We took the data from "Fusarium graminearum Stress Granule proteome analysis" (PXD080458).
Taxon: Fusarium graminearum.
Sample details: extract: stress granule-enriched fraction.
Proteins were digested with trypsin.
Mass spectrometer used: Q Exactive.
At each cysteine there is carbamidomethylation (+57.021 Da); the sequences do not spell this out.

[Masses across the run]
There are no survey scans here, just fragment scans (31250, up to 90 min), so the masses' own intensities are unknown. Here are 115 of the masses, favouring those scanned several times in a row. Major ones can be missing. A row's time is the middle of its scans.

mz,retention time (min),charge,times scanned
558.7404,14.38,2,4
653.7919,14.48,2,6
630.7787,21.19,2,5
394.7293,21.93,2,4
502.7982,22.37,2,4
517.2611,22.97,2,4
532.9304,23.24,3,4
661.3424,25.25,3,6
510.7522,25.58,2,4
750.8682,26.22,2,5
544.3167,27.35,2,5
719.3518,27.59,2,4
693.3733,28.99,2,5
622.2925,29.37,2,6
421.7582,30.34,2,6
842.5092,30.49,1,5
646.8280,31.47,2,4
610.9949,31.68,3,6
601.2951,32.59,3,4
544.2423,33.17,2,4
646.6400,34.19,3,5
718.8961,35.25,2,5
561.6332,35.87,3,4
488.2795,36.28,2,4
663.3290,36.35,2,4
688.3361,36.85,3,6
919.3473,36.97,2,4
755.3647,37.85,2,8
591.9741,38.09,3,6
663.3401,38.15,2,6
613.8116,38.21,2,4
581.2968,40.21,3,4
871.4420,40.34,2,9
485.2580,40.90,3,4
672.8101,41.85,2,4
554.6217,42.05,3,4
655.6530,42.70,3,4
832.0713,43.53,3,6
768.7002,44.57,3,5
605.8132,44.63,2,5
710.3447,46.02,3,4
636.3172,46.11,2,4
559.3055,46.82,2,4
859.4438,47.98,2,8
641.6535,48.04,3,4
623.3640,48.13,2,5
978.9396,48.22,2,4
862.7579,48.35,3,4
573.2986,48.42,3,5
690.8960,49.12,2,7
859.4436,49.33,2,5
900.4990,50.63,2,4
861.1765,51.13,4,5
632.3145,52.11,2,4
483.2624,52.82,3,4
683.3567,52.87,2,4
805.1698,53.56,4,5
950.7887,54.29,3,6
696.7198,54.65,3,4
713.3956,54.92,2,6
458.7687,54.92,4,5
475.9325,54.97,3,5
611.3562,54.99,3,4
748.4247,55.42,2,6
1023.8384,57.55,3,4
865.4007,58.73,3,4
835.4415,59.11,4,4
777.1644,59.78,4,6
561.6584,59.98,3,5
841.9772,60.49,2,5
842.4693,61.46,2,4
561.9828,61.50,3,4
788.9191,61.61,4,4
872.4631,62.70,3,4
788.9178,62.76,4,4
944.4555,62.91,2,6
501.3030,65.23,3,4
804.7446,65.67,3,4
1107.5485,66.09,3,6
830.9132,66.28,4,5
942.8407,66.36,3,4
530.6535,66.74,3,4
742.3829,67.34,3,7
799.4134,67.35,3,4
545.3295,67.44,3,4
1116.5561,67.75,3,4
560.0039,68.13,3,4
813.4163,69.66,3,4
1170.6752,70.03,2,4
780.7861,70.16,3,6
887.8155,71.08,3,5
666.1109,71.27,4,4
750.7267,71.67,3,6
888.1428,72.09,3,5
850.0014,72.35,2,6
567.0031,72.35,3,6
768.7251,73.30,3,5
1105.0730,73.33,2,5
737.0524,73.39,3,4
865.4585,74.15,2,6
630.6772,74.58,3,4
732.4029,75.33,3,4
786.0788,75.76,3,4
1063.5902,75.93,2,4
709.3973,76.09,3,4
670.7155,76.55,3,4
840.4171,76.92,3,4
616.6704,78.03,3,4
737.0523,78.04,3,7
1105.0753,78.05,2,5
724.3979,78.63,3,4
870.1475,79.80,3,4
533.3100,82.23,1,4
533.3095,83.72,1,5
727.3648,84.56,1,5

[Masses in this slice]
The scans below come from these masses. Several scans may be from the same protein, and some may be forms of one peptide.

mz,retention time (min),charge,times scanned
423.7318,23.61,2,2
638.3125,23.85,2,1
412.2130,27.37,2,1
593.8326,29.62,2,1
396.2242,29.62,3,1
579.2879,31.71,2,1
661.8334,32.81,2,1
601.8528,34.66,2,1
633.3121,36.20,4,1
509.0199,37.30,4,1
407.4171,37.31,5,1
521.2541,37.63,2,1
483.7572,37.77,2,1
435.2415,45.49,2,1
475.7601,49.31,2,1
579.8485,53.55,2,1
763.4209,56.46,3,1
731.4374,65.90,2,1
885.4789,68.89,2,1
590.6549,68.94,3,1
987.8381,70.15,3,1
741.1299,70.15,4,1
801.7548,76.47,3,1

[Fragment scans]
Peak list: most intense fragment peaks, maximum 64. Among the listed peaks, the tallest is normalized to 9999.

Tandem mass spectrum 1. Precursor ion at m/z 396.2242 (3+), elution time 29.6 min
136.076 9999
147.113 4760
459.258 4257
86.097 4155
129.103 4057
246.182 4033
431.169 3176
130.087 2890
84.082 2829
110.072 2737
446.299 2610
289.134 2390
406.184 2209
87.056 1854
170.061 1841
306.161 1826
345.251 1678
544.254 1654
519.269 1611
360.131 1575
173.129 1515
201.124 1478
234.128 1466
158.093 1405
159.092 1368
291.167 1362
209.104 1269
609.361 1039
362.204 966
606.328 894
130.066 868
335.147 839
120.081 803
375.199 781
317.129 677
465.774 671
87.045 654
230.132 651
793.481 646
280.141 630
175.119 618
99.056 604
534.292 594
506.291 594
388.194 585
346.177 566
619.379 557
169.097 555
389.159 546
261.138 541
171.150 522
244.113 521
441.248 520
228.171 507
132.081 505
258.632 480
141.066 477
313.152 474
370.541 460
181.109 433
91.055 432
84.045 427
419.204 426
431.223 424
Explained peaks: 84.082 [imm. K-NH3]; 86.097 [imm. L/I]; 87.056 [a1]; 110.072 [imm. H]; 129.103 [y1-H2O]; 130.087 [y1-NH3]; 136.076 [imm. Y]; 147.113 [y1]; 158.093 [a2]; 173.129 [y3²⁺]; 181.109 [int. AH-CO]; 201.124 [int. TV]; 209.104 [int. AH]; 228.171 [y2-H2O]; 246.182 [y2]; 280.141 [int. AAH]; 345.251 [y3]; 446.299 [y4]; 465.774 [y8²⁺]; 609.361 [y5]; 793.481 [y7]
Best hit: NAAHALYTVVK [high, 99%]
Protein: Uncharacterized protein (FUG_LOCUS323943, A0A2H3G3C8, Gibberella zeae)
Probable second peptide in the scan: WFPAGSK [z=2] - 291.167 [y3]; 362.204 [y4]; 459.258 [y5]; 606.328 [y6]

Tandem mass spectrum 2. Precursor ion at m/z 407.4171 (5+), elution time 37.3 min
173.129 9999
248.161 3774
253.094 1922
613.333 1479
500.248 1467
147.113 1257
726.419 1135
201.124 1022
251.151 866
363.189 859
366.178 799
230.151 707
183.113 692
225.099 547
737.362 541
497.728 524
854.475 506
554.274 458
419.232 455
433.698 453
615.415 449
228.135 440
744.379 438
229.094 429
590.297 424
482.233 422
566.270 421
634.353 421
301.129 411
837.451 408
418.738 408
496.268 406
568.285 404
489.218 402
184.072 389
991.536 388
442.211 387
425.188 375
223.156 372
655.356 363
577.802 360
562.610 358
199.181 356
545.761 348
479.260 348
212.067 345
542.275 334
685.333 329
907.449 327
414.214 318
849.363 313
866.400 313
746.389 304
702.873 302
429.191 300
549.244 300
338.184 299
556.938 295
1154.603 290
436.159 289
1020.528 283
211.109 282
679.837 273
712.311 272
Explained peaks: 147.113 [y1]; 173.129 [a2]; 183.113 [b2-H2O]; 201.124 [b2]; 223.156 [int. HL-CO]; 225.099 [int. SH]; 228.135 [int. LN]; 229.094 [int. NN]; 230.151 [y2-H2O]; 248.161 [y2]; 251.151 [int. HL]; 253.094 [int. HD]; 301.129 [int. YH]; 338.184 [int. SHL]; 363.189 [y3]; 366.178 [int. LHD]; 414.214 [int. HLY]; 418.738 [y7-H2O²⁺]; 419.232 [y7-NH3²⁺]; 429.191 [int. YHQ]; 479.260 [int. ILHD]; 482.233 [y4-H2O]; 496.268 [y8²⁺]; 500.248 [y4]; 542.275 [int. LYHQ]; 577.802 [y9²⁺]; 590.297 [b10²⁺]; 613.333 [y5]; 702.873 [y11²⁺]; 726.419 [y6]; 746.389 [y12²⁺]; 837.451 [y7-NH3]; 854.475 [y7]; 991.536 [y8]; 1154.603 [y9]
Best hit: SLLNNSHLYHQILHDTK [high, 99%]
Protein: Dihydrolipoyl dehydrogenase (FUG_LOCUS350151, A0A4V6J6T5, Gibberella zeae)

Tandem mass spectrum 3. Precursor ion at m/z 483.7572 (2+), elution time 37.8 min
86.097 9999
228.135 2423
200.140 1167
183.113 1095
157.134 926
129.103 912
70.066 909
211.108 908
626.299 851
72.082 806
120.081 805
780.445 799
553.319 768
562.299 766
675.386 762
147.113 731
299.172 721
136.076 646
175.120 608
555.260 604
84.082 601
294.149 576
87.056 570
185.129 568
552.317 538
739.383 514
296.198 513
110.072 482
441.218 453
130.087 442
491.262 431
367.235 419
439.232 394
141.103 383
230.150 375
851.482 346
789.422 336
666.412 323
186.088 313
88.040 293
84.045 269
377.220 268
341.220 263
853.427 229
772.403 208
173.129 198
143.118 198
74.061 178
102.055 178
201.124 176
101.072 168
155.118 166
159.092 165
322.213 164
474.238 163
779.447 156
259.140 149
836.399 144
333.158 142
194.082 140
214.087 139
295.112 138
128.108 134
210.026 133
Explained peaks: 84.082 [imm. K-NH3]; 86.097 [imm. L/I]; 87.056 [imm. N]; 120.081 [imm. F]; 129.103 [y1-H2O]; 130.087 [y1-NH3]; 147.113 [y1]; 186.088 [int. AN]; 200.140 [a2]; 211.108 [b2-NH3]; 228.135 [b2]; 230.150 [y2-CH4SO]; 294.149 [y2]; 295.112 [int. FM[Oxidation]]; 333.158 [int. ANF]; 341.220 [b3]; 377.220 [y3-CH4SO]; 441.218 [y3]; 491.262 [y4-CH4SO]; 555.260 [y4]; 562.299 [y5-CH4SO]; 626.299 [y5]; 675.386 [y6-CH4SO]; 739.383 [y6]; 789.422 [y7-CH4SO]; 836.399 [y7-NH3]; 853.427 [y7]
Best hit: LNLANFM[Oxidation]K [high, 99%]
Protein: Dihydrolipoyl dehydrogenase (FUG_LOCUS350151, A0A4V6J6T5, Gibberella zeae)
Probable second peptide in the scan: LANILYTR [z=2] - 175.120 [y1]; 185.129 [b2]; 299.172 [b3]; 439.232 [y3]; 552.317 [y4]; 779.447 [y6]

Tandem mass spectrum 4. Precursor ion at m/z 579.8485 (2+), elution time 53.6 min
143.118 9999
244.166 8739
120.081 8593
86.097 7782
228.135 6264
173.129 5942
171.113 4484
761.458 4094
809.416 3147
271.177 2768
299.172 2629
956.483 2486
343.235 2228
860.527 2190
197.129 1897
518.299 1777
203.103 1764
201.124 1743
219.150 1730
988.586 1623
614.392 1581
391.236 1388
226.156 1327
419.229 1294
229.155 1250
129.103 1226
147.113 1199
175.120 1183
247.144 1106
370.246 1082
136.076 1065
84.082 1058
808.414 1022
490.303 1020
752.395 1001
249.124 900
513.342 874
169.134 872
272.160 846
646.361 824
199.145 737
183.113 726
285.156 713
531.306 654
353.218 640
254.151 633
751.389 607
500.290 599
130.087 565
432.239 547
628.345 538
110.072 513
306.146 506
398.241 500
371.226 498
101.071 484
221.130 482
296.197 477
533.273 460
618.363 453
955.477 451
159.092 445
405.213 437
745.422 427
Explained peaks: 84.082 [imm. K-NH3]; 86.097 [imm. L/I]; 120.081 [imm. F]; 129.103 [y1-H2O]; 130.087 [y1-NH3]; 143.118 [a2]; 147.113 [y1]; 169.134 [int. VP-CO]; 171.113 [b2]; 197.129 [int. VP]; 219.150 [int. VF-CO]; 221.130 [int. FT-CO]; 226.156 [y2-H2O]; 228.135 [b3]; 244.166 [y2]; 247.144 [int. VF]; 249.124 [int. FT]; 254.151 [int. TGI-H2O]; 271.177 [a4]; 272.160 [int. TGI]; 299.172 [b4]; 306.146 [int. FTG]; 343.235 [y3]; 370.246 [a5]; 398.241 [b5]; 405.213 [int. VFTG]; 419.229 [int. AVFT]; 513.342 [y5]; 614.392 [y6]; 618.363 [a7]; 628.345 [b7-H2O]; 646.361 [b7]; 761.458 [y7]; 860.527 [y8]; 988.586 [y10]
Best hit: GLGAVFTGIVPK [high, 99%]
Protein: Uncharacterized protein (FUG_LOCUS323943, A0A2H3G3C8, Gibberella zeae)

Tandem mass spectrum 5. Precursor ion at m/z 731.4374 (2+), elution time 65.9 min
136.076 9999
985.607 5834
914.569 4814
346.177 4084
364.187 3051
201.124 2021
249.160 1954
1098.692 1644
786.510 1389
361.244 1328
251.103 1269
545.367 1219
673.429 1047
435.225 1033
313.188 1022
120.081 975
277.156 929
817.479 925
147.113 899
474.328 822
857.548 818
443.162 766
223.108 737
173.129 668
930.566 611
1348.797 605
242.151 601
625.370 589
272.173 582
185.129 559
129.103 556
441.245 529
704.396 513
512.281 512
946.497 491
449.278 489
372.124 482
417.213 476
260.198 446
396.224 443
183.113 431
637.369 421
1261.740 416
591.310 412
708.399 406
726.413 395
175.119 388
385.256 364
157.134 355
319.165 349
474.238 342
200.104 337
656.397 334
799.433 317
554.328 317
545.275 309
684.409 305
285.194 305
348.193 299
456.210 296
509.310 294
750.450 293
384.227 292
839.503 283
Explained peaks: 129.103 [y1-H2O]; 136.076 [imm. Y]; 147.113 [y1]; 157.134 [int. LA-CO]; 173.129 [a2]; 183.113 [b2-H2O]; 185.129 [int. LA]; 200.104 [int. QA]; 201.124 [b2]; 223.108 [int. SY-CO]; 242.151 [int. LQ]; 249.160 [int. YL-CO]; 251.103 [int. SY]; 260.198 [y2]; 277.156 [int. YL]; 313.188 [int. ALQ]; 346.177 [b3-H2O]; 348.193 [int. YLA]; 361.244 [y3]; 364.187 [b3]; 384.227 [int. ALQA]; 435.225 [int. SYLA]; 449.278 [y9-NH3²⁺]; 474.328 [y4]; 545.367 [y5]; 656.397 [y6-NH3]; 673.429 [y6]; 786.510 [y7]; 857.548 [y8]; 914.569 [y9]; 985.607 [y10]; 1098.692 [y11]; 1348.797 [y13]
Best hit: ISYLAGALQALTLK [high, 99%]
Protein: AP-2 complex subunit alpha (FUG_LOCUS258092, A0A2H3HQC0, Gibberella zeae)

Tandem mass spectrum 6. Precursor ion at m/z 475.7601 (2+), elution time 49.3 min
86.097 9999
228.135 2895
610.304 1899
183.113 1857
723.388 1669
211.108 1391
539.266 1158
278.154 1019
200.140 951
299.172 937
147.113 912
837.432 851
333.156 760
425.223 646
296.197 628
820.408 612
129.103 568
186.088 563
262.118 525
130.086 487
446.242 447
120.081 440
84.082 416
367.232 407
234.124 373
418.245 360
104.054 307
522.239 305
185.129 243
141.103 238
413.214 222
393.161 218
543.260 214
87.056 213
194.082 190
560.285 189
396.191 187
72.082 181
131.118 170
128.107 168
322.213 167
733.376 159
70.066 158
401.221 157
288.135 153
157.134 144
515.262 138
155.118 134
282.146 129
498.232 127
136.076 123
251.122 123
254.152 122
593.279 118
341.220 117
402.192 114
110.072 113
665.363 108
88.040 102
Against scan 3, the neutral mass is about 15.99 Da lighter. Shared peaks include that scan's b2, b3 and y1. Shifted by that mass: scan 3's y2 to 278.154, y3 to 425.223, y4 to 539.266, y5 to 610.304, y6 to 723.388.
Explained peaks: 84.082 [imm. K-NH3]; 86.097 [imm. L/I]; 87.056 [imm. N]; 104.054 [imm. M]; 120.081 [imm. F]; 129.103 [y1-H2O]; 130.086 [y1-NH3]; 147.113 [y1]; 157.134 [int. LA-CO]; 185.129 [int. LA]; 186.088 [int. AN]; 200.140 [a2]; 211.108 [b2-NH3]; 228.135 [b2]; 234.124 [int. NF-CO]; 262.118 [int. NF]; 278.154 [y2]; 299.172 [int. NLA]; 333.156 [int. ANF]; 341.220 [b3]; 393.161 [int. NFM]; 413.214 [int. NLAN]; 425.223 [y3]; 446.242 [int. LANF]; 522.239 [y4-NH3]; 539.266 [y4]; 593.279 [y5-NH3]; 610.304 [y5]; 723.388 [y6]; 820.408 [y7-NH3]; 837.432 [y7]
Best hit: LNLANFMK [high, 99%]
Protein: Dihydrolipoyl dehydrogenase (FUG_LOCUS350151, A0A4V6J6T5, Gibberella zeae)

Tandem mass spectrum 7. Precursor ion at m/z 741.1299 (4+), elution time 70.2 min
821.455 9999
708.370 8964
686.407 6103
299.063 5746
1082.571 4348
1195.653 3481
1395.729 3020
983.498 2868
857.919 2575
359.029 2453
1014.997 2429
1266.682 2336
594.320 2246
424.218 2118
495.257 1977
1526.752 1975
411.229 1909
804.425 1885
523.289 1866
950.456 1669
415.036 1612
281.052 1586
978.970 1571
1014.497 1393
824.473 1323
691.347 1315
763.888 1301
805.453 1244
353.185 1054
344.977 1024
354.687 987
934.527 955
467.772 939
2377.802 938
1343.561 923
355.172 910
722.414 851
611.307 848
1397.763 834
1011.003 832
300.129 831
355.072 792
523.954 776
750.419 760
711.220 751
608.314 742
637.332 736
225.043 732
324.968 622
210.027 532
Explained peaks: 353.185 [b4]; 424.218 [b5]; 495.257 [b6]; 523.289 [int. PPSAAV]; 594.320 [b7]; 686.407 [y6]; 691.347 [b8-NH3]; 708.370 [b8]; 763.888 [y13²⁺]; 804.425 [b9-NH3]; 805.453 [y7-H2O]; 821.455 [b9]; 857.919 [y15²⁺]; 934.527 [b10]; 950.456 [y18²⁺]; 978.970 [y19²⁺]; 983.498 [y8]; 1014.497 [y20²⁺]; 1014.997 [y20²⁺ isotope]; 1082.571 [y9]; 1195.653 [y10]; 1266.682 [y11]; 1395.729 [y12]; 1526.752 [y13]
Best hit: APPSAAVNLIAGGGAGMMEALVCHPLDTIK [high, 98%]
Protein: Uncharacterized protein (FUG_LOCUS323943, A0A2H3G3C8, Gibberella zeae)

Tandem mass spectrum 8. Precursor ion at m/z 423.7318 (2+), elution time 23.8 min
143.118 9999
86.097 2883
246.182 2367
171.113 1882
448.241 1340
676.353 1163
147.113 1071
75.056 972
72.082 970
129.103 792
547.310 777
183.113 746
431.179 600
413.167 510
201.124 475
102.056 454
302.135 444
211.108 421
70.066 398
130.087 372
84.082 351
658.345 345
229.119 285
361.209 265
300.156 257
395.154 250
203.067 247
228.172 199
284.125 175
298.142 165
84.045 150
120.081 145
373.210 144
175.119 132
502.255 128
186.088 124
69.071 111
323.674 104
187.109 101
Explained peaks: 72.082 [imm. V]; 84.045 [imm. E-H2O]; 84.082 [imm. K-NH3]; 86.097 [imm. L/I]; 102.056 [imm. E]; 129.103 [y1-H2O]; 130.087 [y1-NH3]; 143.118 [a2]; 147.113 [y1]; 171.113 [b2]; 187.109 [int. VS]; 201.124 [int. EV-CO]; 203.067 [int. SD]; 211.108 [int. EV-H2O]; 228.172 [y2-H2O]; 229.119 [int. EV]; 246.182 [y2]; 284.125 [int. VSD-H2O]; 300.156 [b3]; 302.135 [int. VSD]; 361.209 [y3]; 431.179 [int. EVSD]; 448.241 [y4]; 547.310 [y5]; 658.345 [y6-H2O]; 676.353 [y6]
Best hit: GIEVSDVK [high, 99%]
Protein: Dihydrolipoyl dehydrogenase (FUG_LOCUS350151, A0A4V6J6T5, Gibberella zeae)

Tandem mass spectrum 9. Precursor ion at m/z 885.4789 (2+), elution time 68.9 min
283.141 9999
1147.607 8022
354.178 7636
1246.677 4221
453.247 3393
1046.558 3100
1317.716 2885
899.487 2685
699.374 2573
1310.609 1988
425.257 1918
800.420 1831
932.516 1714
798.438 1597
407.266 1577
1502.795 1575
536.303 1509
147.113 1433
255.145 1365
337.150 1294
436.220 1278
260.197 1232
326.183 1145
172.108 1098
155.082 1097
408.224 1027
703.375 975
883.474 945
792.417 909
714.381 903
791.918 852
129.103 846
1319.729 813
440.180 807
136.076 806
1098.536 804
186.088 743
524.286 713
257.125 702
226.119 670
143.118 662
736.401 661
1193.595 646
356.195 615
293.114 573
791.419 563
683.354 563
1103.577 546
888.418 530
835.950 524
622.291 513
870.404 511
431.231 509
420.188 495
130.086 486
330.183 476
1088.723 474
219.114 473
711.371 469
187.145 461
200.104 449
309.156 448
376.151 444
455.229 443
Explained peaks: 129.103 [y1-H2O]; 130.086 [y1-NH3]; 136.076 [imm. Y]; 143.118 [a2]; 147.113 [y1]; 155.082 [int. PG]; 172.108 [int. QA-CO]; 186.088 [int. GQ]; 200.104 [int. QA]; 226.119 [int. APG]; 257.125 [int. GQA]; 260.197 [y2]; 283.141 [int. PGQ]; 293.114 [int. YE]; 354.178 [int. APGQ]; 356.195 [int. GQAV]; 407.266 [y3]; 436.220 [b5-NH3]; 440.180 [int. YEF]; 453.247 [b5]; 524.286 [b6]; 536.303 [y4]; 699.374 [y5]; 714.381 [y12-H2O²⁺]; 791.419 [y14-H2O²⁺]; 791.918 [y14-NH3²⁺]; 792.417 [y14-NH3²⁺ isotope]; 798.438 [y6]; 800.420 [y14²⁺]; 835.950 [y15²⁺]; 899.487 [y7]; 1046.558 [y8]; 1147.607 [y9]; 1246.677 [y10]; 1317.716 [y11]; 1502.795 [y13]
Best hit: VAPGQAVTFTVYEFLK [high, 99%]
Protein: Uncharacterized protein (FUG_LOCUS323943, A0A2H3G3C8, Gibberella zeae)

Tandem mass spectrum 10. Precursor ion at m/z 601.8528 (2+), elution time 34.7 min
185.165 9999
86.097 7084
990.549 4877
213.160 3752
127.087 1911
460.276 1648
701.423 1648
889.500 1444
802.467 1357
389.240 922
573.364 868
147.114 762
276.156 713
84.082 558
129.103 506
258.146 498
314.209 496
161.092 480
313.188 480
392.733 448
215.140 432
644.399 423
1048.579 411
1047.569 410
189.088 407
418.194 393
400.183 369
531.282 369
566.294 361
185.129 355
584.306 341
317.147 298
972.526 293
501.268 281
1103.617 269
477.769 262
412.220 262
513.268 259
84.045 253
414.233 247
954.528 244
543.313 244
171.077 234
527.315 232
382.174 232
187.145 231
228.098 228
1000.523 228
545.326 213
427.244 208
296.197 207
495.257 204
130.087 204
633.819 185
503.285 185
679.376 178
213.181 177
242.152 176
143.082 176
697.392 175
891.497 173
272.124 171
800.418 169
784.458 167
Explained peaks: 84.045 [imm. E-H2O]; 84.082 [imm. K-NH3]; 86.097 [imm. L/I]; 129.103 [y1-H2O]; 130.087 [y1-NH3]; 147.114 [y1]; 161.092 [int. TS-CO]; 171.077 [int. TS-H2O]; 185.129 [int. AI]; 185.165 [a2]; 187.145 [int. IT-CO]; 189.088 [int. TS]; 213.160 [b2]; 215.140 [int. IT]; 242.152 [int. GAI]; 258.146 [y2-H2O]; 276.156 [y2]; 296.197 [b3-H2O]; 313.188 [int. GAIA]; 314.209 [b3]; 317.147 [int. STGA]; 389.240 [y3]; 392.733 [y8-H2O²⁺]; 460.276 [y4]; 543.313 [y11-H2O²⁺]; 573.364 [y5]; 644.399 [y6]; 701.423 [y7]; 784.458 [y8-H2O]; 802.467 [y8]; 889.500 [y9]; 972.526 [y10-H2O]; 990.549 [y10]; 1103.617 [y11]
Best hit: VITSTGAIALEK [high, 99%]
Protein: Dihydrolipoyl dehydrogenase (FUG_LOCUS350151, A0A4V6J6T5, Gibberella zeae)

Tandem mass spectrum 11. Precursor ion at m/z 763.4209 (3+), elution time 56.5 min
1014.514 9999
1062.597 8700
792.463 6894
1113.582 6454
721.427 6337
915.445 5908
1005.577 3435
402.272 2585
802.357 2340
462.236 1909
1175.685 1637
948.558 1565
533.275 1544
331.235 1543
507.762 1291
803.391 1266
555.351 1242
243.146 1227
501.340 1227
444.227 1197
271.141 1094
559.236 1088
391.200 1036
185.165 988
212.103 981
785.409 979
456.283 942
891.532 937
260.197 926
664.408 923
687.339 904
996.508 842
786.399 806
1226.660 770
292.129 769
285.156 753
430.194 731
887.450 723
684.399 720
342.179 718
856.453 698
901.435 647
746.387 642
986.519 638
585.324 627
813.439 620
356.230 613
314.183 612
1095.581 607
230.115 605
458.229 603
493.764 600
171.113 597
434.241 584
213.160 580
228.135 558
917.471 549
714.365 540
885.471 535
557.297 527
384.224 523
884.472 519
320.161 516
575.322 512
Explained peaks: 171.113 [int. IG]; 185.165 [int. LV-CO]; 212.103 [b3-H2O]; 213.160 [int. LV]; 228.135 [int. IGG]; 230.115 [b3]; 260.197 [y2]; 271.141 [int. GGGV]; 285.156 [int. IGGG]; 292.129 [int. AGY]; 320.161 [int. GYV]; 331.235 [y3]; 391.200 [int. VAGY]; 402.272 [y4]; 430.194 [b5]; 456.283 [int. KDLV]; 458.229 [b9²⁺]; 501.340 [y5]; 507.762 [b10²⁺]; 557.297 [b11²⁺]; 559.236 [b6]; 664.408 [y6]; 687.339 [b7]; 721.427 [y7]; 792.463 [y8]; 802.357 [b8]; 885.471 [b19-H2O²⁺]; 887.450 [a9]; 891.532 [y9]; 915.445 [b9]; 948.558 [y10]; 986.519 [a10]; 996.508 [b10-H2O]; 1005.577 [y11]; 1014.514 [b10]; 1062.597 [y12]; 1095.581 [b11-H2O]; 1113.582 [b11]; 1175.685 [y13]; 1226.660 [b12]
Best hit: ASAAEEKDLVVIGGGVAGYVAAIK [high, 99%]
Protein: Dihydrolipoyl dehydrogenase (FUG_LOCUS350151, A0A4V6J6T5, Gibberella zeae)

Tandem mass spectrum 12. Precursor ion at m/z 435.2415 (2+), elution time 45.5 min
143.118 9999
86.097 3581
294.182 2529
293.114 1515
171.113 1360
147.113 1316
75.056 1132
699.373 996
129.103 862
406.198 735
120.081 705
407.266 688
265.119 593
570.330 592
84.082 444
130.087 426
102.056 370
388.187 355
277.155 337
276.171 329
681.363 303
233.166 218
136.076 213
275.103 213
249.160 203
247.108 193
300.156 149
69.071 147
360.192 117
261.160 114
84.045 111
Explained peaks: 84.045 [imm. E-H2O]; 84.082 [imm. K-NH3]; 86.097 [imm. L/I]; 102.056 [imm. E]; 120.081 [imm. F]; 129.103 [y1-H2O]; 130.087 [y1-NH3]; 136.076 [imm. Y]; 143.118 [a2]; 147.113 [y1]; 171.113 [b2]; 233.166 [int. LF-CO]; 261.160 [int. LF]; 265.119 [int. EY-CO]; 275.103 [int. EY-H2O]; 276.171 [y2-H2O]; 277.155 [y2-NH3]; 293.114 [int. EY]; 294.182 [y2]; 300.156 [b3]; 388.187 [int. IEY-H2O]; 406.198 [int. IEY]; 407.266 [y3]; 570.330 [y4]; 681.363 [y5-H2O]; 699.373 [y5]
Best hit: GIEYLFK [high, 99%]
Protein: Dihydrolipoyl dehydrogenase (FUG_LOCUS350151, A0A4V6J6T5, Gibberella zeae)

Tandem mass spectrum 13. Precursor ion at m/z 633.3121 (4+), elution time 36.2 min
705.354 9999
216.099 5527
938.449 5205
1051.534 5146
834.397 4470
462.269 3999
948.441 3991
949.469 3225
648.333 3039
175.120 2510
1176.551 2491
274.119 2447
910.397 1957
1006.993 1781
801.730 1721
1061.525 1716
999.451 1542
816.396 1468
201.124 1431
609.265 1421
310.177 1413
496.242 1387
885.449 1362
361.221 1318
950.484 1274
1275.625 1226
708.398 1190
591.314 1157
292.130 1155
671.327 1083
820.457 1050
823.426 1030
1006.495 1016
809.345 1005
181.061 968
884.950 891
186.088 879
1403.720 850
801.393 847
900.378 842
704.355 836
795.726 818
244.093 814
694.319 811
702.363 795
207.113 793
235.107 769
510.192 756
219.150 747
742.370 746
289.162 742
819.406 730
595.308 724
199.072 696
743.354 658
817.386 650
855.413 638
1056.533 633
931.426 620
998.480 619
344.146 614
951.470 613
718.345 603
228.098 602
Explained peaks: 175.120 [y1]; 186.088 [b3]; 207.113 [int. SF-CO]; 216.099 [int. AGS]; 235.107 [int. SF]; 244.093 [int. NE]; 274.119 [int. GSF-H2O]; 292.130 [int. GSF]; 361.221 [y3]; 462.269 [y4]; 591.314 [y5]; 648.333 [y6]; 671.327 [y18³⁺]; 702.363 [y13²⁺]; 704.355 [y19³⁺]; 705.354 [y7]; 801.393 [y22³⁺]; 801.730 [y22³⁺ isotope]; 834.397 [y8]; 884.950 [y16²⁺]; 885.449 [y16²⁺ isotope]; 948.441 [y9]; 949.469 [y17²⁺]; 1006.495 [y18²⁺]; 1006.993 [y18²⁺ isotope]; 1061.525 [y10]; 1176.551 [y11]; 1275.625 [y12]; 1403.720 [y13]
Best hit: GAGSFVNEHEVKVDLNEGGETSVR [high, 99%]
Protein: Dihydrolipoyl dehydrogenase (FUG_LOCUS350151, A0A4V6J6T5, Gibberella zeae)

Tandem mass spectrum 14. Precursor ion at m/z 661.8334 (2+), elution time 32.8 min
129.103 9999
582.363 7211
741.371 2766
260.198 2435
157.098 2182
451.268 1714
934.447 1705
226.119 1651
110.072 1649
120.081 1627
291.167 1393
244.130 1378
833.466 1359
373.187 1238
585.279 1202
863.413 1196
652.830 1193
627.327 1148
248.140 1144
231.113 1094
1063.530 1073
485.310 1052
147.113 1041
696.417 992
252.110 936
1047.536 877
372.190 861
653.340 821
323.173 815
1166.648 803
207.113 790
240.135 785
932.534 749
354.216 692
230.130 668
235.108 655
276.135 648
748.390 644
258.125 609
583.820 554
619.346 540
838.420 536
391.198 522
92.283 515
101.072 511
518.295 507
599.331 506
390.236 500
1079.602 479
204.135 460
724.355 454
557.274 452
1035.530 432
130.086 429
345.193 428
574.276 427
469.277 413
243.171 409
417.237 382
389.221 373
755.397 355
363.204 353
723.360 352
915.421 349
Explained peaks: 101.072 [a1]; 120.081 [imm. F]; 129.103 [y1-H2O]; 130.086 [y1-NH3]; 147.113 [y1]; 204.135 [y2]; 226.119 [int. VSG-H2O]; 244.130 [int. VSG]; 248.140 [a2]; 258.125 [b2-H2O]; 276.135 [b2]; 291.167 [y3]; 372.190 [b3-NH3]; 389.221 [b3]; 390.236 [y4]; 518.295 [y6]; 557.274 [b5-H2O]; 619.346 [y7]; 652.830 [precursor-H2O²⁺]; 748.390 [y8]; 863.413 [y9]; 915.421 [b9-H2O]; 934.447 [y10]; 1047.536 [y11]
Best hit: QFLADETGAVSGK [high, 99%]
Protein: Uncharacterized protein (FUG_LOCUS323943, A0A2H3G3C8, Gibberella zeae)

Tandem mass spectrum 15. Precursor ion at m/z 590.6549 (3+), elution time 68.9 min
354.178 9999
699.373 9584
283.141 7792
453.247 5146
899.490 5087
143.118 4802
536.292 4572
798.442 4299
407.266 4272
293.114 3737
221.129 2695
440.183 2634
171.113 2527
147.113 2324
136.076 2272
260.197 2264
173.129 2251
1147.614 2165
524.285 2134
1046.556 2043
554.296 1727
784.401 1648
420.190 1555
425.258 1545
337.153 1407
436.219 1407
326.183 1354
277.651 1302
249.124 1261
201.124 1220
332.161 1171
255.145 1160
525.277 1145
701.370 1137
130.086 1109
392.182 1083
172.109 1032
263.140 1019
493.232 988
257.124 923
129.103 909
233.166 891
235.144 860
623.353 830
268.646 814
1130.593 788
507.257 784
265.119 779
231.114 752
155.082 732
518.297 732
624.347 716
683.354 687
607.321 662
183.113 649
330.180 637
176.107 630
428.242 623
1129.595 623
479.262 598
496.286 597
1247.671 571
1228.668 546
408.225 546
The same neutral mass as scan 9, at another charge and at about the same time. Recurring here: scan 9's y1, y2, y3, y5, y6, y7, y8 and y9.
Explained peaks: 129.103 [y1-H2O]; 130.086 [y1-NH3]; 136.076 [imm. Y]; 143.118 [a2]; 147.113 [y1]; 155.082 [int. PG]; 171.113 [b2]; 173.129 [int. VT-CO]; 183.113 [int. VT-H2O]; 201.124 [int. VT]; 221.129 [int. TF-CO]; 231.114 [int. TF-H2O]; 235.144 [int. VY-CO]; 249.124 [int. TF]; 257.124 [int. GQA]; 260.197 [y2]; 263.140 [int. VY]; 265.119 [int. YE-CO]; 283.141 [int. PGQ]; 293.114 [int. YE]; 354.178 [int. APGQ]; 392.182 [int. VYE]; 407.266 [y3]; 436.219 [b5-NH3]; 440.183 [int. YEF]; 453.247 [b5]; 493.232 [int. TVYE]; 496.286 [a6]; 507.257 [b6-NH3]; 518.297 [y4-H2O]; 524.285 [b6]; 554.296 [int. PGQAVT]; 623.353 [b7]; 699.373 [y5]; 798.442 [y6]; 899.490 [y7]; 1046.556 [y8]; 1129.595 [y9-H2O]; 1130.593 [y9-H2O isotope]; 1147.614 [y9]; 1228.668 [y10-H2O]
Best hit: VAPGQAVTFTVYEFLK [high, 99%]
Protein: Uncharacterized protein (FUG_LOCUS323943, A0A2H3G3C8, Gibberella zeae)

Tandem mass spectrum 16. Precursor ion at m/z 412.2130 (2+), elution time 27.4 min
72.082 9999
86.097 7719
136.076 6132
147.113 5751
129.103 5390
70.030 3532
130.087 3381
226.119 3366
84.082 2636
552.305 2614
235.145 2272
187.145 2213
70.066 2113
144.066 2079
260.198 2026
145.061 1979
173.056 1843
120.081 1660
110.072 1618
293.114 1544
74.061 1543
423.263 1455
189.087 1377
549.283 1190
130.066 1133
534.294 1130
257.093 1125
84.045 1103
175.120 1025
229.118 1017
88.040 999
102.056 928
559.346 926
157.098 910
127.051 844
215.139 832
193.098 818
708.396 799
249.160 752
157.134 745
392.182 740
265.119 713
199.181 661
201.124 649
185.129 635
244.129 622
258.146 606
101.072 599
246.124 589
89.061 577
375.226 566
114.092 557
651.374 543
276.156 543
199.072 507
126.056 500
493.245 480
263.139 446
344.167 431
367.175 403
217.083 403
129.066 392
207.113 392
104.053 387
Explained peaks: 72.082 [imm. V]; 84.045 [imm. E-H2O]; 84.082 [imm. K-NH3]; 86.097 [imm. L/I]; 88.040 [a1]; 102.056 [imm. E]; 129.103 [y1-H2O]; 130.087 [y1-NH3]; 136.076 [imm. Y]; 145.061 [a2]; 147.113 [y1]; 157.098 [int. GV]; 173.056 [b2]; 201.124 [int. VE-CO]; 229.118 [int. VE]; 244.129 [a3]; 260.198 [y2]; 265.119 [int. EY-CO]; 293.114 [int. EY]; 392.182 [int. VEY]; 423.263 [y3]; 534.294 [y4-H2O]; 552.305 [y4]; 651.374 [y5]; 708.396 [y6]
Best hit: N[Deamidated]GVEYIK [high, 99%]
Protein: Dihydrolipoyl dehydrogenase (FUG_LOCUS350151, A0A4V6J6T5, Gibberella zeae)

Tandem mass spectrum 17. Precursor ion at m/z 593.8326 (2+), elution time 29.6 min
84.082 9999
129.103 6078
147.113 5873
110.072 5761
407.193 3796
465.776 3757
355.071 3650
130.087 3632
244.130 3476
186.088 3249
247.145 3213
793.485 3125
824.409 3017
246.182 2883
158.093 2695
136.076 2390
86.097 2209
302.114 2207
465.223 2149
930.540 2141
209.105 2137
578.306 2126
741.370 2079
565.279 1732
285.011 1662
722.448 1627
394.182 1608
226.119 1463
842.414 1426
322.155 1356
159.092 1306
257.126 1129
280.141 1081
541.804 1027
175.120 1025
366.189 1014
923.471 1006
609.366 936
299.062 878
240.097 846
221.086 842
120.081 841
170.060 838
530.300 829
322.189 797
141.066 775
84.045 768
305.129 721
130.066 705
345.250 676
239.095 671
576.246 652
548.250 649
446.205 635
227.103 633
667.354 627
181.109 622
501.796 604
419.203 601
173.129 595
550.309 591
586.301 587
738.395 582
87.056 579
The same neutral mass as scan 1, in a different charge state and at about the same time. Recurring here: that scan's y1, y2, y3, y5, y7 and y8²⁺.
Explained peaks: 84.082 [imm. K-NH3]; 86.097 [imm. L/I]; 87.056 [a1]; 110.072 [imm. H]; 129.103 [y1-H2O]; 130.087 [y1-NH3]; 136.076 [imm. Y]; 147.113 [y1]; 158.093 [a2]; 181.109 [int. AH-CO]; 186.088 [b2]; 209.105 [int. AH]; 240.097 [b3-NH3]; 246.182 [y2]; 257.126 [b3]; 280.141 [int. AAH]; 322.189 [int. HAL]; 345.250 [y3]; 366.189 [a4]; 394.182 [b4]; 465.223 [b5]; 465.776 [y8²⁺]; 550.309 [a6]; 578.306 [b6]; 609.366 [y5]; 722.448 [y6]; 741.370 [b7]; 793.485 [y7]; 824.409 [b8-H2O]; 842.414 [b8]; 923.471 [b9-H2O]; 930.540 [y8]
Best hit: NAAHALYTVVK [high, 99%]
Protein: Uncharacterized protein (FUG_LOCUS323943, A0A2H3G3C8, Gibberella zeae)

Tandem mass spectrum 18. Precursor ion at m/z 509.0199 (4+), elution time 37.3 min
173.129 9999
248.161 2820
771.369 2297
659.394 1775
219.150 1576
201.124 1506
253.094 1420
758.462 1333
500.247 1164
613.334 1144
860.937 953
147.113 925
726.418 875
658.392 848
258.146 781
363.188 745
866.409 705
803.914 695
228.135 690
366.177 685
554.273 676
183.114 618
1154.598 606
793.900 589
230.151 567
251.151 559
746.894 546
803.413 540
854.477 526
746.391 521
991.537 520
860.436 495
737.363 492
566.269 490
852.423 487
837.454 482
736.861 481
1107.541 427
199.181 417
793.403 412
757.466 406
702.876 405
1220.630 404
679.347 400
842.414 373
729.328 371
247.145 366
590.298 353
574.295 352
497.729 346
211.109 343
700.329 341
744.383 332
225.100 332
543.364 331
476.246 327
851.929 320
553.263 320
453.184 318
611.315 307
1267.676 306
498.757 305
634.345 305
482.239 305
The same neutral mass as scan 2, at another charge and at about the same time. The peaks in common include that scan's y4, y5, y6, y7, y8, y9, y11²⁺ and y12²⁺.
Explained peaks: 147.113 [y1]; 173.129 [a2]; 183.114 [b2-H2O]; 201.124 [b2]; 225.100 [int. SH]; 228.135 [int. LN]; 230.151 [y2-H2O]; 248.161 [y2]; 251.151 [int. HL]; 253.094 [int. HD]; 363.188 [y3]; 366.177 [int. LHD]; 453.184 [int. NNSH]; 482.239 [y4-H2O]; 500.247 [y4]; 590.298 [b10²⁺]; 611.315 [b6-H2O]; 613.334 [y5]; 634.345 [y10²⁺]; 702.876 [y11²⁺]; 726.418 [y6]; 746.391 [y12²⁺]; 746.894 [y12²⁺ isotope]; 803.413 [y13²⁺]; 803.914 [y13²⁺ isotope]; 837.454 [y7-NH3]; 851.929 [y14-NH3²⁺]; 854.477 [y7]; 860.436 [y14²⁺]; 860.937 [y14²⁺ isotope]; 991.537 [y8]; 1154.598 [y9]; 1267.676 [y10]
Best hit: SLLNNSHLYHQILHDTK [high, 99%]
Protein: Dihydrolipoyl dehydrogenase (FUG_LOCUS350151, A0A4V6J6T5, Gibberella zeae)

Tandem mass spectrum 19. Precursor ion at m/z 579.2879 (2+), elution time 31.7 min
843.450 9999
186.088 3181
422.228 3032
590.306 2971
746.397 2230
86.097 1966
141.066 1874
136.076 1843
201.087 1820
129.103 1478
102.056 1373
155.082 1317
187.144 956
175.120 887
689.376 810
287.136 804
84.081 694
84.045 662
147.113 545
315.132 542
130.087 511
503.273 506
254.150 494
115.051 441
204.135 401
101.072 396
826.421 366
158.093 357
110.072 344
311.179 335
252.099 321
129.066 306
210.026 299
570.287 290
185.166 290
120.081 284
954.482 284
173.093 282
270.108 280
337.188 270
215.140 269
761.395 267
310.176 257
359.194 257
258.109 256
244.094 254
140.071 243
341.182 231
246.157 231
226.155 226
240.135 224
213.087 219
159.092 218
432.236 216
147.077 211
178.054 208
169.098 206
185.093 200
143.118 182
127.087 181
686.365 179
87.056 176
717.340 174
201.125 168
Explained peaks: 84.045 [imm. E-H2O]; 87.056 [a2]; 101.072 [int. GA-CO]; 102.056 [imm. E]; 115.051 [b2]; 127.087 [int. PG-CO]; 129.066 [int. GA]; 155.082 [int. PG]; 158.093 [a3]; 159.092 [imm. W]; 173.093 [int. AE-CO]; 175.120 [y1]; 186.088 [b3]; 201.087 [int. AE]; 246.157 [y2]; 254.150 [int. PGV]; 258.109 [int. GAE]; 287.136 [a4]; 315.132 [b4]; 341.182 [int. PGVS]; 422.228 [y8²⁺]; 432.236 [y3]; 503.273 [y4]; 570.287 [precursor-H2O²⁺]; 590.306 [y5]; 689.376 [y6]; 746.397 [y7]; 826.421 [y8-NH3]; 843.450 [y8]; 954.482 [y9-H2O]
Best hit: GGAEPGVSAWAR [high, 99%]
Protein: Uncharacterized protein (FUG_LOCUS323943, A0A2H3G3C8, Gibberella zeae)

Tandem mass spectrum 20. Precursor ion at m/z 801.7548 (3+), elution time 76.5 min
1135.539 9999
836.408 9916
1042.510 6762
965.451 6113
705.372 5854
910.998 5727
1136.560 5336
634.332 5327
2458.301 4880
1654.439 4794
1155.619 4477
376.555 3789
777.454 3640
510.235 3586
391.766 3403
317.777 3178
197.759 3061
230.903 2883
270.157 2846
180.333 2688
Explained peaks: 634.332 [y5]; 705.372 [y6]; 836.408 [y7]; 965.451 [y8]; 1042.510 [b11]; 1135.539 [y10]; 1155.619 [b12]
Best hit: VPETMTVIGGGIIGLEMASVWSR [fairly high, 90%]
Protein: Dihydrolipoyl dehydrogenase (FUG_LOCUS350151, A0A4V6J6T5, Gibberella zeae)

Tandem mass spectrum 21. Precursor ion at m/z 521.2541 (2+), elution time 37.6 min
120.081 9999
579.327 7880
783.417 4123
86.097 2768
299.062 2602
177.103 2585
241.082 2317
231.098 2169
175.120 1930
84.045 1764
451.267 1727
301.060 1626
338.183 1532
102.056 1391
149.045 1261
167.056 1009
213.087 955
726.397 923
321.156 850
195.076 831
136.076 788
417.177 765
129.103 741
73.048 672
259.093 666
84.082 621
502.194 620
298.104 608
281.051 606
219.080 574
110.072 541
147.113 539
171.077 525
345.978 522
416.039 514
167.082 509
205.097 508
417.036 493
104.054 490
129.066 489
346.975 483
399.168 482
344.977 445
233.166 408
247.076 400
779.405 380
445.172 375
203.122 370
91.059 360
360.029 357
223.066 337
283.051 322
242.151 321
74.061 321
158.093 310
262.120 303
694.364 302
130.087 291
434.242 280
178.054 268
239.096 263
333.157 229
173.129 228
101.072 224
Explained peaks: 84.045 [imm. E-H2O]; 86.097 [imm. L/I]; 101.072 [int. GA-CO]; 102.056 [a1]; 120.081 [imm. F]; 129.066 [int. GA]; 136.076 [imm. Y]; 158.093 [y1-NH3]; 175.120 [y1]; 177.103 [int. GF-CO]; 205.097 [int. GF]; 231.098 [a2]; 241.082 [b2-H2O]; 242.151 [int. GAL]; 259.093 [b2]; 262.120 [int. GFG]; 298.104 [b3-H2O]; 321.156 [y2-NH3]; 333.157 [int. GFGA]; 338.183 [y2]; 434.242 [y3-NH3]; 445.172 [b4-H2O]; 451.267 [y3]; 502.194 [b5-H2O]; 579.327 [y5]; 726.397 [y6]; 783.417 [y7]
Best hit: EEGFGALYR [high, 99%]
Protein: Uncharacterized protein (FUG_LOCUS323943, A0A2H3G3C8, Gibberella zeae)

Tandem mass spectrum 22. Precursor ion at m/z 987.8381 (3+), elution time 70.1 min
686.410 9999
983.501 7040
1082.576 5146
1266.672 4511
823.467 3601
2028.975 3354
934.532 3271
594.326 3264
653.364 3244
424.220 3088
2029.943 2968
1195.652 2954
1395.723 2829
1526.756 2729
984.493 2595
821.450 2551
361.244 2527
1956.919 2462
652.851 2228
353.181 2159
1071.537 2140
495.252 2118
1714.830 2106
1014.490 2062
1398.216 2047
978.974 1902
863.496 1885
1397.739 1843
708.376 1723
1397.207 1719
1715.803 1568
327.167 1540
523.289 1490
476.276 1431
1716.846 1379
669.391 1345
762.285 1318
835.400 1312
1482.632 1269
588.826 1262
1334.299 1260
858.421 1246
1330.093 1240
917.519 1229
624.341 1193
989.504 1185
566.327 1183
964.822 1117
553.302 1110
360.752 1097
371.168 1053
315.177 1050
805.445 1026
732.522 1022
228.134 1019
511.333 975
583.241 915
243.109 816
The same neutral mass as scan 7, in a different charge state and at about the same time. Shared peaks include scan 7's y8, y9, y10, y11, y12, y13, y19²⁺ and y20²⁺.
Explained peaks: 228.134 [int. NL]; 243.109 [int. AGGG]; 327.167 [int. PSAA]; 353.181 [b4]; 361.244 [y3]; 424.220 [b5]; 476.276 [y4]; 495.252 [b6]; 523.289 [int. PPSAAV]; 566.327 [a7]; 594.326 [b7]; 669.391 [y6-NH3]; 686.410 [y6]; 708.376 [b8]; 805.445 [y7-H2O]; 821.450 [b9]; 823.467 [y7]; 917.519 [b10-NH3]; 934.532 [b10]; 978.974 [y19²⁺]; 983.501 [y8]; 1014.490 [y20²⁺]; 1082.576 [y9]; 1195.652 [y10]; 1266.672 [y11]; 1395.723 [y12]; 1397.207 [y28²⁺]; 1526.756 [y13]; 1714.830 [y15]; 1956.919 [y19]
Best hit: APPSAAVNLIAGGGAGMMEALVCHPLDTIK [high, 99%]
Protein: Uncharacterized protein (FUG_LOCUS323943, A0A2H3G3C8, Gibberella zeae)

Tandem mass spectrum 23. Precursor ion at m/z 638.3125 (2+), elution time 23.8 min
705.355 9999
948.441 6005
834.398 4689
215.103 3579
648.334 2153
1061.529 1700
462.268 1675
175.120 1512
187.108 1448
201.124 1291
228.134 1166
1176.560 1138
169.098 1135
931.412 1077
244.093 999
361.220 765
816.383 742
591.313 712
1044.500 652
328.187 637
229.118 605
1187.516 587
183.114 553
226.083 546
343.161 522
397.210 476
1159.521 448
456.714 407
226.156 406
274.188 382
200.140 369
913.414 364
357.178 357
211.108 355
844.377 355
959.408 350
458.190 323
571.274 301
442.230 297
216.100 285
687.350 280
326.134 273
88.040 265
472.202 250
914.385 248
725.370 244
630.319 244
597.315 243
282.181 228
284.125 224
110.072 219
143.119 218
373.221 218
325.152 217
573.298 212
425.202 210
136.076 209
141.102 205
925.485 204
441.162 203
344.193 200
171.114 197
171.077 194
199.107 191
Compared with scan 13, this peptide measures about 1254.61 Da lighter. Shared peaks include that scan's y4, y5, y6, y7, y8, y9, y10 and y11.
Explained peaks: 88.040 [imm. D]; 175.120 [y1]; 187.108 [a2]; 200.140 [int. LN-CO]; 201.124 [int. DL-CO]; 215.103 [b2]; 216.100 [int. NE-CO]; 226.083 [int. NE-H2O]; 228.134 [int. LN]; 229.118 [int. DL]; 244.093 [int. NE]; 274.188 [y2]; 328.187 [b3]; 343.161 [int. DLN]; 344.193 [y3-NH3]; 357.178 [int. LNE]; 361.220 [y3]; 425.202 [b4-NH3]; 442.230 [b4]; 462.268 [y4]; 472.202 [int. DLNE]; 571.274 [b5]; 573.298 [y5-H2O]; 591.313 [y5]; 630.319 [y6-H2O]; 648.334 [y6]; 687.350 [y7-H2O]; 705.355 [y7]; 816.383 [y8-H2O]; 834.398 [y8]; 931.412 [y9-NH3]; 948.441 [y9]; 1044.500 [y10-NH3]; 1061.529 [y10]; 1159.521 [y11-NH3]; 1176.560 [y11]
Best hit: VDLNEGGETSVR [high, 99%]
Protein: Dihydrolipoyl dehydrogenase (FUG_LOCUS350151, A0A4V6J6T5, Gibberella zeae)

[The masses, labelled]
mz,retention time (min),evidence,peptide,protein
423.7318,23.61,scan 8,GIEVSDVK,Dihydrolipoyl dehydrogenase (A0A4V6J6T5)
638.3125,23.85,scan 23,VDLNEGGETSVR,Dihydrolipoyl dehydrogenase (A0A4V6J6T5)
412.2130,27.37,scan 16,N[Deamidated]GVEYIK,Dihydrolipoyl dehydrogenase (A0A4V6J6T5)
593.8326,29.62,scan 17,NAAHALYTVVK,Uncharacterized protein (A0A2H3G3C8)
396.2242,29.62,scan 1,NAAHALYTVVK,Uncharacterized protein (A0A2H3G3C8)
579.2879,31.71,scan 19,GGAEPGVSAWAR,Uncharacterized protein (A0A2H3G3C8)
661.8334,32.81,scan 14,QFLADETGAVSGK,Uncharacterized protein (A0A2H3G3C8)
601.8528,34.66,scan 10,VITSTGAIALEK,Dihydrolipoyl dehydrogenase (A0A4V6J6T5)
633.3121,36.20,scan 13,GAGSFVNEHEVKVDLNEGGETSVR,Dihydrolipoyl dehydrogenase (A0A4V6J6T5)
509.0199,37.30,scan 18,SLLNNSHLYHQILHDTK,Dihydrolipoyl dehydrogenase (A0A4V6J6T5)
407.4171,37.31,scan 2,SLLNNSHLYHQILHDTK,Dihydrolipoyl dehydrogenase (A0A4V6J6T5)
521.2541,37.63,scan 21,EEGFGALYR,Uncharacterized protein (A0A2H3G3C8)
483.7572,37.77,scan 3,LNLANFM[Oxidation]K,Dihydrolipoyl dehydrogenase (A0A4V6J6T5)
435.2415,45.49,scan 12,GIEYLFK,Dihydrolipoyl dehydrogenase (A0A4V6J6T5)
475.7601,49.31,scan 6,LNLANFMK,Dihydrolipoyl dehydrogenase (A0A4V6J6T5)
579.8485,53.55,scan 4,GLGAVFTGIVPK,Uncharacterized protein (A0A2H3G3C8)
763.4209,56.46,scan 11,ASAAEEKDLVVIGGGVAGYVAAIK,Dihydrolipoyl dehydrogenase (A0A4V6J6T5)
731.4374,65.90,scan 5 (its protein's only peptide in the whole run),ISYLAGALQALTLK,AP-2 complex subunit alpha (A0A2H3HQC0) (rests on one peptide)
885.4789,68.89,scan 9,VAPGQAVTFTVYEFLK,Uncharacterized protein (A0A2H3G3C8)
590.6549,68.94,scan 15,VAPGQAVTFTVYEFLK,Uncharacterized protein (A0A2H3G3C8)
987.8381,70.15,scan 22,APPSAAVNLIAGGGAGMMEALVCHPLDTIK,Uncharacterized protein (A0A2H3G3C8)
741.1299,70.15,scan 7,APPSAAVNLIAGGGAGMMEALVCHPLDTIK,Uncharacterized protein (A0A2H3G3C8)
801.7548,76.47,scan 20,VPETMTVIGGGIIGLEMASVWSR,Dihydrolipoyl dehydrogenase (A0A4V6J6T5)

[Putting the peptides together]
- Scans 1, 4, 7, 9, 14, 15, 17, 19, 21 and 22: 7 peptides of Uncharacterized protein (FUG_LOCUS323943, A0A2H3G3C8, Gibberella zeae). These scans cover residues 11-40, 78-89, 102-114, 160-179, 251-262 and 290-305 of its 322 residues.
- Scans 2, 3, 6, 8, 10, 11, 12, 13, 16, 18, 20 and 23: 10 peptides of Dihydrolipoyl dehydrogenase (FUG_LOCUS350151, A0A4V6J6T5, Gibberella zeae). These scans cover residues 38-61, 99-115, 118-133, 145-151, 153-183 and 208-242 of its 515 residues.